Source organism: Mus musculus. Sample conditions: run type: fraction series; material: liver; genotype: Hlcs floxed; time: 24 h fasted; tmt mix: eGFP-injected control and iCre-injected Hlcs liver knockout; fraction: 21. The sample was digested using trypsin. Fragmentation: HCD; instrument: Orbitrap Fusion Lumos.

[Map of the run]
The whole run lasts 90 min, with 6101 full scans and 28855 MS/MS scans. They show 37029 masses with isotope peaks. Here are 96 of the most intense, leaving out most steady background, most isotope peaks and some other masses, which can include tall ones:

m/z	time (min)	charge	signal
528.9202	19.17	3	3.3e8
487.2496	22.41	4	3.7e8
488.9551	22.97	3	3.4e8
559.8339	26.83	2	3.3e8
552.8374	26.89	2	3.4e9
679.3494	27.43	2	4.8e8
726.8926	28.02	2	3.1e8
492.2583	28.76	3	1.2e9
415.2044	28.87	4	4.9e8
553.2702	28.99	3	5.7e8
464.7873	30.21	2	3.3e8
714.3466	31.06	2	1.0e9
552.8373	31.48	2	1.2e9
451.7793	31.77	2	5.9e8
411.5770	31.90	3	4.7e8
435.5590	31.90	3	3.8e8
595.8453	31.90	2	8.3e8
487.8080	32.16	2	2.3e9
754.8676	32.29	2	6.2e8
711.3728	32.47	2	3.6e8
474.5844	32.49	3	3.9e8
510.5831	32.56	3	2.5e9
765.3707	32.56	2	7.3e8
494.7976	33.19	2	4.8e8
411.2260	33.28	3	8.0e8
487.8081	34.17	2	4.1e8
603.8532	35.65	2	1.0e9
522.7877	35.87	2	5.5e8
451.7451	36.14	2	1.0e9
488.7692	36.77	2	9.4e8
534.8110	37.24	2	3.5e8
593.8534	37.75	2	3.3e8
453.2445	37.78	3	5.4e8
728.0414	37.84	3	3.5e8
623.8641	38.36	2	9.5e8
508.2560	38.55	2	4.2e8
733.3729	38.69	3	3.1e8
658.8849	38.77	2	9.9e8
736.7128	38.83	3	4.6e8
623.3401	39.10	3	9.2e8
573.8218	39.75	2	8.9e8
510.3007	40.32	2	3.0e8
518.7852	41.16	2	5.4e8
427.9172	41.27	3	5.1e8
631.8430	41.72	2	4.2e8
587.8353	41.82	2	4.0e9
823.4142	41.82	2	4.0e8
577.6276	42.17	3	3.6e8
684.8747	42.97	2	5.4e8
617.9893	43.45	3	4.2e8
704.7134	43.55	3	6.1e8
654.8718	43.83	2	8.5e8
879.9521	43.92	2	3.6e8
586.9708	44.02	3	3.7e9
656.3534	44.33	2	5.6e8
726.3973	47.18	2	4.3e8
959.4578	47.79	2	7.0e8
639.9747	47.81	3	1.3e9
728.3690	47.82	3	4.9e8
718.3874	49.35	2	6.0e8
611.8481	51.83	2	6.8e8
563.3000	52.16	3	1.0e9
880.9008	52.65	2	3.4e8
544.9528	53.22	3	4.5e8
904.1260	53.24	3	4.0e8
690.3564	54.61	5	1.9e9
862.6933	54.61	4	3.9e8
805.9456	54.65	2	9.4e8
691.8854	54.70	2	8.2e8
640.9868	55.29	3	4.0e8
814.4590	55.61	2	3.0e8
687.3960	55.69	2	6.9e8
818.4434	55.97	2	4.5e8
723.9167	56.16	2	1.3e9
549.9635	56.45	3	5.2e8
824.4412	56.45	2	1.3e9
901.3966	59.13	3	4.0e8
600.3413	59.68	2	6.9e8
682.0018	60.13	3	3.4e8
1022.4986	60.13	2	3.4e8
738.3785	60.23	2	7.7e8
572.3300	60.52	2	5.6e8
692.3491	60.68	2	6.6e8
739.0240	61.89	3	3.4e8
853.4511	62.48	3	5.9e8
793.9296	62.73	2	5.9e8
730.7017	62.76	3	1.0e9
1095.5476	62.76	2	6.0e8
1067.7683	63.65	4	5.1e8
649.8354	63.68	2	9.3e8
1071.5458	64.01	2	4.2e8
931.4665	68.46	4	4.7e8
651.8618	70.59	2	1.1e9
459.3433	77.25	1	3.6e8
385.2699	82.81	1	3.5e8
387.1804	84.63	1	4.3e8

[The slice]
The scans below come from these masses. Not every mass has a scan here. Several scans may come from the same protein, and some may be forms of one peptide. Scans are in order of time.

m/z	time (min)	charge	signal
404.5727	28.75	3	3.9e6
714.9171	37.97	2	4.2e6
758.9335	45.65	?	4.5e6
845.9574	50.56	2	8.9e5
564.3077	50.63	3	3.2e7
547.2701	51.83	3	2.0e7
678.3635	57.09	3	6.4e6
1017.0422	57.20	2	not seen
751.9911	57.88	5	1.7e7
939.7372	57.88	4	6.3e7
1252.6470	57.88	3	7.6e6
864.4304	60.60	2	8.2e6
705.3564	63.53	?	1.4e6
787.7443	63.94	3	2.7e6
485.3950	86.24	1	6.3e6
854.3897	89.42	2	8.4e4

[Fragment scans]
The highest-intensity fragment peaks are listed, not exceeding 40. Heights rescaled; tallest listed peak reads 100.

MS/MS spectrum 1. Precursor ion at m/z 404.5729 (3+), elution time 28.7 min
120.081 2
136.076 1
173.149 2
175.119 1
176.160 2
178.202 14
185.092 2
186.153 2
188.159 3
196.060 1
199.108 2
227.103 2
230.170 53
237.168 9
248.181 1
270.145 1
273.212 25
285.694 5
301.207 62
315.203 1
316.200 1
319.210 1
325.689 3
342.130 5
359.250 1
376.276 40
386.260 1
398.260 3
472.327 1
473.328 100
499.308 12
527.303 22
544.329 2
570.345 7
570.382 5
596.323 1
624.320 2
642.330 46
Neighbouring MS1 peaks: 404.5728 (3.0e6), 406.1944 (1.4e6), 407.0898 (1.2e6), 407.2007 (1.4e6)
Leading candidate: (+229.16)-APEDPPK(+229.16)
ID confidence: 98%
Peaks accounted for: y1 = 376.28 | y2 = 473.33 | y2++ = 237.17 | y3 = 570.38 | y3++ = 285.69 | b1 = 301.21 | b2 = 398.26 | b3 = 527.30 | b4 = 642.33 | y1-NH3 = 359.25 | b4-H2O = 624.32 | a1 = 273.21 | a3 = 499.31 | internal PE-CO = 199.11 | internal PE = 227.10 | internal PED = 342.13 | tag ion = 230.17

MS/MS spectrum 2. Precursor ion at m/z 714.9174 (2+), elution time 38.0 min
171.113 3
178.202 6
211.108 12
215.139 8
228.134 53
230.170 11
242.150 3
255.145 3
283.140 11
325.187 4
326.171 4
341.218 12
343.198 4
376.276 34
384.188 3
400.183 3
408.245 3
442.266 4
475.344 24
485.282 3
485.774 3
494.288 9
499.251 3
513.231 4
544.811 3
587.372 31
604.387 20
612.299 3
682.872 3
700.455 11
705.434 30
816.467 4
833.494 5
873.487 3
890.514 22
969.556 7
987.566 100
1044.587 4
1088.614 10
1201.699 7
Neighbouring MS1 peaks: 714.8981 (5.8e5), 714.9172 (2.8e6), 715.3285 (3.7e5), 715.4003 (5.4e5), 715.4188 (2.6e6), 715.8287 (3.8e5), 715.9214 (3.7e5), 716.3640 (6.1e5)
Leading candidate: VQLTPGQTEVK(+229.16)
ID confidence: 99%
Peaks accounted for: y1 = 376.28 | y2 = 475.34 | y3 = 604.39 | y4 = 705.43 | y5 = 833.49 | y6 = 890.51 | y7 = 987.57 | y7++ = 494.29 | y8 = 1088.61 | y8++ = 544.81 | y9 = 1201.70 | b2 = 228.13 | b3 = 341.22 | b4 = 442.27 | y5-NH3 = 816.47 | y5-H2O++ = 408.25 | y6-NH3 = 873.49 | y7-H2O = 969.56 | y7-H2O++ = 485.28 | y7-NH3++ = 485.77 | b2-NH3 = 211.11 | internal LT = 215.14 | internal QL = 242.15 | internal PGQ = 283.14 | internal QLT-H2O = 325.19 | internal QLT = 343.20 | internal TPGQ = 384.19 | internal PGQTE = 513.23 | internal PGQTEV = 612.30 | tag ion = 230.17

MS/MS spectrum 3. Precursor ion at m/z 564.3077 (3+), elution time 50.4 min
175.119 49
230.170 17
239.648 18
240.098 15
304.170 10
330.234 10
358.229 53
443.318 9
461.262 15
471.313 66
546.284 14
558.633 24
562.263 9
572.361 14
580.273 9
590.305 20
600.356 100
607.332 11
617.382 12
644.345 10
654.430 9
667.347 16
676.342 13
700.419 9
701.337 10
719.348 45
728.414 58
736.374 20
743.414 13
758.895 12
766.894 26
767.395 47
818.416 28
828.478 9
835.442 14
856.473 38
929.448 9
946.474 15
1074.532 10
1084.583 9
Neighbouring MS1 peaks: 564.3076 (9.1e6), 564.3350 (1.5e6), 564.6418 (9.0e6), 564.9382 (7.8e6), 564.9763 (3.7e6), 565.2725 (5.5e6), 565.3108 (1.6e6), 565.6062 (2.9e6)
Leading candidate: (+229.16)-QLEQQVEEFRR
ID confidence: 99%
Peaks accounted for: y1 = 175.12 | y3++ = 239.65 | y4 = 607.33 | y4++ = 304.17 | y5 = 736.37 | y6 = 835.44 | y8++ = 546.28 | y10++ = 667.35 | b1 = 358.23 | b2 = 471.31 | b3 = 600.36 | b4 = 728.41 | b5 = 856.47 | b7 = 1084.58 | b10++ = 758.90 | y3-NH3 = 461.26 | y4-NH3 = 590.31 | y5-NH3 = 719.35 | y6-NH3 = 818.42 | y7-NH3 = 946.47 | y8-NH3 = 1074.53 | a1 = 330.23 | a2 = 443.32 | a3 = 572.36 | a4 = 700.42 | a5 = 828.48 | p-NH3+++ = 558.63 | internal EEFR = 562.26 | tag ion = 230.17

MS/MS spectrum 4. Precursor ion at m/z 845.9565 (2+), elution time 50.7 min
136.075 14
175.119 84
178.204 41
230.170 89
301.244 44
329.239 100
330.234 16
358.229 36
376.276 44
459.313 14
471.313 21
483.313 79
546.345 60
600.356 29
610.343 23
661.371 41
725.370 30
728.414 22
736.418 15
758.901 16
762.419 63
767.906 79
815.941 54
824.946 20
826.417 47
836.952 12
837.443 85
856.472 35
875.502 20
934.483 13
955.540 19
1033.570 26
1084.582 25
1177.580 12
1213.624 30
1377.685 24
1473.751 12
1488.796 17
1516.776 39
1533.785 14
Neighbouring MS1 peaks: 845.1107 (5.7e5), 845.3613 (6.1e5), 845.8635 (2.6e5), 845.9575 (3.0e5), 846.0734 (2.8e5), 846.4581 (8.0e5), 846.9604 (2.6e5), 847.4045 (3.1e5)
The same neutral mass as scan 3, in a different charge state and at about the same time. Recurring here: scan 3's b1, b2, b3, b4, b5, b7, b10++ and y1.
Leading candidate: (+229.16)-QLEQQVEEFRR
ID confidence: 99%
Peaks accounted for: y1 = 175.12 | b1 = 358.23 | b2 = 471.31 | b3 = 600.36 | b4 = 728.41 | b5 = 856.47 | b6 = 955.54 | b7 = 1084.58 | b8 = 1213.62 | b10++ = 758.90 | a1 = 330.23 | p-H2O++ = 836.95 | p-NH3++ = 837.44 | tag ion = 230.17

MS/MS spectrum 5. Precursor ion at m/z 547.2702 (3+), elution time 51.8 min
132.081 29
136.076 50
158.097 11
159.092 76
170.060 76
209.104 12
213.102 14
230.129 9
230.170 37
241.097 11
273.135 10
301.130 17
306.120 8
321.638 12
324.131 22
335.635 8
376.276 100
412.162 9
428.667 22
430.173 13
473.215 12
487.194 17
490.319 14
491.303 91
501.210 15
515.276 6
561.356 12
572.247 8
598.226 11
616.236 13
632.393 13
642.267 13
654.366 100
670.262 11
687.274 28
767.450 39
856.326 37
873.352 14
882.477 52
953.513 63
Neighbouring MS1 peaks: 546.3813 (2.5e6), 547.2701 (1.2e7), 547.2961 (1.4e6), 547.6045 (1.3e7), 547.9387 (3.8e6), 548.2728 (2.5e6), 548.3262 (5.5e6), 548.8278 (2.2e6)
Leading candidate: WAEYHADIYDK(+229.16)
ID confidence: 99%
Peaks accounted for: y1 = 376.28 | y2 = 491.30 | y3 = 654.37 | y4 = 767.45 | y5 = 882.48 | y6 = 953.51 | b7 = 873.35 | a2 = 230.13 | internal HA = 209.10 | internal YH-CO = 273.14 | internal YH = 301.13 | internal HAD = 324.13 | internal EYH-H2O = 412.16 | internal EYH = 430.17 | internal YHAD = 487.19 | internal AEYH = 501.21 | Imm-Y = 136.08 | Imm-W = 159.09 | tag ion = 230.17

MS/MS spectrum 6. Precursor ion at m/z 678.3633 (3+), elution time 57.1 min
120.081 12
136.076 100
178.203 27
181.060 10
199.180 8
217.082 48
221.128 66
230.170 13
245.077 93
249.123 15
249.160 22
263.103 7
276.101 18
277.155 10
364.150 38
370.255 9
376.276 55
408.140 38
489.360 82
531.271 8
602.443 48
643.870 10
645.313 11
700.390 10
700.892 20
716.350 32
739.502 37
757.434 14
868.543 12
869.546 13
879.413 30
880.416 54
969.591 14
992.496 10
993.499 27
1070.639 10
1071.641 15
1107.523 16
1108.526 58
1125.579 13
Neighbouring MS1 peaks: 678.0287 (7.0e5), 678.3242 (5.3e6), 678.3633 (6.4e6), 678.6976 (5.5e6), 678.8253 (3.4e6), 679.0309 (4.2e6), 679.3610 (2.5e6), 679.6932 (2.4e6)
Leading candidate: DEYLINSQTTEHIIK(+229.16)
ID confidence: 99%
Peaks accounted for: y1 = 376.28 | y2 = 489.36 | y3 = 602.44 | y4 = 739.50 | y4++ = 370.26 | y5 = 868.54 | y6 = 969.59 | y7 = 1070.64 | y10++ = 700.39 | b2 = 245.08 | b3 = 408.14 | a2 = 217.08 | internal YL-CO = 249.16 | internal YL = 277.16 | Imm-Y = 136.08 | tag ion = 230.17

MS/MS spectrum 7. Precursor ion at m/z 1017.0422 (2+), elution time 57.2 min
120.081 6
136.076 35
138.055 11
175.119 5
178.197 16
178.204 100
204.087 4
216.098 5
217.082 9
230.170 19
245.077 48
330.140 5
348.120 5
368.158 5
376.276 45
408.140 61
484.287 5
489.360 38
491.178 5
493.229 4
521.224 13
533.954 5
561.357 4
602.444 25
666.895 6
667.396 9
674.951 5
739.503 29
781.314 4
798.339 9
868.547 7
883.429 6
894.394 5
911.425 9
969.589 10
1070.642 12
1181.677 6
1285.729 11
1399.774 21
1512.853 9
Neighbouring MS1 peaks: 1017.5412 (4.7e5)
Same neutral mass as scan 6, at another charge and at about the same time. Recurring here: that scan's b3, y1, y2, y3, y4, y5, y6 and y7.
Leading candidate: DEYLINSQTTEHIIK(+229.16)
ID confidence: 99%
Peaks accounted for: y1 = 376.28 | y2 = 489.36 | y3 = 602.44 | y4 = 739.50 | y5 = 868.55 | y6 = 969.59 | y7 = 1070.64 | y9 = 1285.73 | y10 = 1399.77 | y11 = 1512.85 | b2 = 245.08 | b3 = 408.14 | b4 = 521.22 | y8-NH3 = 1181.68 | a2 = 217.08 | a4 = 493.23 | internal SQ = 216.10 | internal NSQ = 330.14 | internal TEH = 368.16 | Imm-Y = 136.08 | tag ion = 230.17

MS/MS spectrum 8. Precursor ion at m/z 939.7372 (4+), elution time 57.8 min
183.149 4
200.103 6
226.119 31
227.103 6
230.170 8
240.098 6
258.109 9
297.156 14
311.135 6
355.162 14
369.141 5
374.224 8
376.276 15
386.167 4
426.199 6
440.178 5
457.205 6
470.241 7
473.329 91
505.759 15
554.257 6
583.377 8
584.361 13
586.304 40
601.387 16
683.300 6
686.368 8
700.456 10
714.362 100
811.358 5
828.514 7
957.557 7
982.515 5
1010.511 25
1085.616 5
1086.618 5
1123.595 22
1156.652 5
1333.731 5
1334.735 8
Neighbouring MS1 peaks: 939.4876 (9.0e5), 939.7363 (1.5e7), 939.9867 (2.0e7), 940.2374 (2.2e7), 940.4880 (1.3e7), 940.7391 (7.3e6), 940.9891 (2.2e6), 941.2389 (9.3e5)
Leading candidate: (+229.16)-GSPDQPQALPLPEQAQEQAQEQAQEQVQPK(+229.16)
ID confidence: 90%
Peaks accounted for: y1 = 376.28 | y2 = 473.33 | y3 = 601.39 | y4 = 700.46 | y5 = 828.51 | y6 = 957.56 | y7 = 1085.62 | y8 = 1156.65 | b2 = 374.22 | b4 = 586.30 | b5 = 714.36 | b8 = 1010.51 | b9 = 1123.60 | b11 = 1333.73 | y3-H2O = 583.38 | y3-NH3 = 584.36 | a5 = 686.37 | a8 = 982.52 | internal QA = 200.10 | internal QP = 226.12 | internal PE = 227.10 | internal EQ-H2O = 240.10 | internal EQ = 258.11 | internal PQA = 297.16 | internal PEQ = 355.16 | internal QEQ = 386.17 | internal PEQA = 426.20 | internal EQAQ = 457.21 | internal PEQAQ = 554.26 | internal PEQAQE = 683.30 | tag ion = 230.17 | y7 13C = 1086.62 | b11 13C = 1334.74

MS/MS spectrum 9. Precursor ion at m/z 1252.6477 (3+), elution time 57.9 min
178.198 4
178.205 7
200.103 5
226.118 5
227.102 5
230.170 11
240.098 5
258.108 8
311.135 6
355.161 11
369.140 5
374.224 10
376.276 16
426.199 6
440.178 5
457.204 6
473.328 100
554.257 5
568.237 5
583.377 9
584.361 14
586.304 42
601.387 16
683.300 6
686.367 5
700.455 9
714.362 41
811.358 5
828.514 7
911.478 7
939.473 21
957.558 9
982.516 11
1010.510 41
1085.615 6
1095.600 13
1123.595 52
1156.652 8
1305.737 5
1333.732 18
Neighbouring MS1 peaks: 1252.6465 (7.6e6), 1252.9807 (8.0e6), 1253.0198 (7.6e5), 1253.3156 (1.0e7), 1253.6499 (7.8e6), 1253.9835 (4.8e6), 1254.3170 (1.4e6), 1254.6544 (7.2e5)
Same neutral mass as scan 8, in a different charge state and at about the same time. Shared peaks include that scan's y1, y2, y3, y4, y5, y6, y7 and y8.
Leading candidate: (+229.16)-GSPDQPQALPLPEQAQEQAQEQAQEQVQPK(+229.16)
ID confidence: 99%
Peaks accounted for: y1 = 376.28 | y2 = 473.33 | y3 = 601.39 | y4 = 700.46 | y5 = 828.51 | y6 = 957.56 | y7 = 1085.62 | y8 = 1156.65 | b2 = 374.22 | b4 = 586.30 | b5 = 714.36 | b7 = 939.47 | b8 = 1010.51 | b9 = 1123.60 | b11 = 1333.73 | y3-H2O = 583.38 | y3-NH3 = 584.36 | a5 = 686.37 | a7 = 911.48 | a8 = 982.52 | a9 = 1095.60 | a11 = 1305.74 | internal QA = 200.10 | internal QP = 226.12 | internal PE = 227.10 | internal EQ-H2O = 240.10 | internal EQ = 258.11 | internal PEQ = 355.16 | internal PEQA = 426.20 | internal EQAQ = 457.20 | internal PEQAQ = 554.26 | internal PEQAQE = 683.30 | tag ion = 230.17

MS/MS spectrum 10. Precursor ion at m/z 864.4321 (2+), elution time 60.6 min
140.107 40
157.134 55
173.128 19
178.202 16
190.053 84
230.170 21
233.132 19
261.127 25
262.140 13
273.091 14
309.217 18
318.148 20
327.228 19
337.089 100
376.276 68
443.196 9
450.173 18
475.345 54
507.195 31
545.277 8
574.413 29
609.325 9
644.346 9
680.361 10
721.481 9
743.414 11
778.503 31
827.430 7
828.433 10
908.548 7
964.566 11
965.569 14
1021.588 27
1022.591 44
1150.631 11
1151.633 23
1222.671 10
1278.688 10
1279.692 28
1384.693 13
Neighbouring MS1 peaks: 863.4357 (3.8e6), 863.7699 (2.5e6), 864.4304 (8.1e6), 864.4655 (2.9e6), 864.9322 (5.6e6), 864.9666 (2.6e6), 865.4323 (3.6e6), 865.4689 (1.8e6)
Leading candidate: (+42.01)-M(+15.99)M(+15.99)LGAEGGEGFVVK(+229.16)
ID confidence: 99%
Peaks accounted for: y1 = 376.28 | y2 = 475.35 | y3 = 574.41 | y4 = 721.48 | y5 = 778.50 | y7 = 964.57 | y8 = 1021.59 | y9 = 1150.63 | y11 = 1278.69 | b1 = 190.05 | b2 = 337.09 | b3 = 450.17 | b4 = 507.20 | b2-CH4SO = 273.09 | b4-CH4SO = 443.20 | internal M(+15.99)L-CO = 233.13 | internal M(+15.99)L = 261.13 | internal M(+15.99)LG = 318.15 | tag ion = 230.17

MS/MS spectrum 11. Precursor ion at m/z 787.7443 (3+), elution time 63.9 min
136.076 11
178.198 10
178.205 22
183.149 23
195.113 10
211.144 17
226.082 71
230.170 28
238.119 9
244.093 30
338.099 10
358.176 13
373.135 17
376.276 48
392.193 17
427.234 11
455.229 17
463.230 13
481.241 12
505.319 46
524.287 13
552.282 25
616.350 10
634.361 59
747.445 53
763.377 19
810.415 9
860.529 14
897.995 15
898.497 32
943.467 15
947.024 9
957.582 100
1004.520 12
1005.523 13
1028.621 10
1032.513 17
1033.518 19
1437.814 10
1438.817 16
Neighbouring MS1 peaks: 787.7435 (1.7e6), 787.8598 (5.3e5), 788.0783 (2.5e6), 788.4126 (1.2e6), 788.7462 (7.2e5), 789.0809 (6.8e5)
Leading candidate: (+42.01)-SNEPPPPYPGGPTAPLLEEK(+229.16)
ID confidence: 99%
Peaks accounted for: y1 = 376.28 | y2 = 505.32 | y3 = 634.36 | y4 = 747.45 | y5 = 860.53 | y6 = 957.58 | y7 = 1028.62 | y12 = 1437.81 | y15++ = 898.00 | b2 = 244.09 | b3 = 373.14 | y3-H2O = 616.35 | b2-H2O = 226.08 | internal PL-CO = 183.15 | internal PP = 195.11 | internal PL = 211.14 | internal PPY = 358.18 | internal PPPY = 455.23 | internal PGGPTA = 481.24 | internal PPPPY = 552.28 | Imm-Y = 136.08 | tag ion = 230.17 | y15++ 13C = 898.50 | y12 13C = 1438.82

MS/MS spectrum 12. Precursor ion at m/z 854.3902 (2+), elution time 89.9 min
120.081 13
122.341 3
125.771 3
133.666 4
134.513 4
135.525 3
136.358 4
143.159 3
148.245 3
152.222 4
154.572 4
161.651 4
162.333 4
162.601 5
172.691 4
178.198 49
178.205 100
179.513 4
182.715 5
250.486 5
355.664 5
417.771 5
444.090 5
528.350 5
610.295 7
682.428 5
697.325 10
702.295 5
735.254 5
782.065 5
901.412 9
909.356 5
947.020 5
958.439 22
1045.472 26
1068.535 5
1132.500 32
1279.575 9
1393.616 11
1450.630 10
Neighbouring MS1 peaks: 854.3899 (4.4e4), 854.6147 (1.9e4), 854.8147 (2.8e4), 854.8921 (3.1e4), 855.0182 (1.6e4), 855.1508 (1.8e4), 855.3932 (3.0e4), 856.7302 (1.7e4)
Leading candidate: unknown

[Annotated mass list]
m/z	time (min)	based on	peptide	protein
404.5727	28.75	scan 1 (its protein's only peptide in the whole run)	(+229.16)-APEDPPK(+229.16)	Mrps31 (rests on one peptide)
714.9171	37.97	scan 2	VQLTPGQTEVK(+229.16)	Ubr4
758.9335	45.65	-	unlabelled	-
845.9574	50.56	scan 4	(+229.16)-QLEQQVEEFRR	Apoa4
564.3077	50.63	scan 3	(+229.16)-QLEQQVEEFRR	Apoa4
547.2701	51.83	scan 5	WAEYHADIYDK(+229.16)	Phpt1
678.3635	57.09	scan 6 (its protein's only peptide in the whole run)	DEYLINSQTTEHIIK(+229.16)	Iars2 (rests on one peptide)
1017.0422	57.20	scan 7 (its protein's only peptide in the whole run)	DEYLINSQTTEHIIK(+229.16)	Iars2 (rests on one peptide)
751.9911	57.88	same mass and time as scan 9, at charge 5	(+229.16)-GSPDQPQALPLPEQAQEQAQEQAQEQVQPK(+229.16)	Apoa4
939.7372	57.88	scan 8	(+229.16)-GSPDQPQALPLPEQAQEQAQEQAQEQVQPK(+229.16)	Apoa4
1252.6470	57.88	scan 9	(+229.16)-GSPDQPQALPLPEQAQEQAQEQAQEQVQPK(+229.16)	Apoa4
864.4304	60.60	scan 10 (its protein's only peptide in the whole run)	(+42.01)-M(+15.99)M(+15.99)LGAEGGEGFVVK(+229.16)	Hnrnph1 (rests on one peptide)
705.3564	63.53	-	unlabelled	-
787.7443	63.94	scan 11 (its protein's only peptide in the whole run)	(+42.01)-SNEPPPPYPGGPTAPLLEEK(+229.16)	Cdip1 (rests on one peptide)
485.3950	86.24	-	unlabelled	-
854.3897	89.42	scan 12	unlabelled	-

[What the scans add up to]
- Scans 3, 4, 8 and 9: 2 peptides of Apolipoprotein A-IV (Apoa4, P06728). These scans cover residues 295-305 and 362-391 of its 395 residues.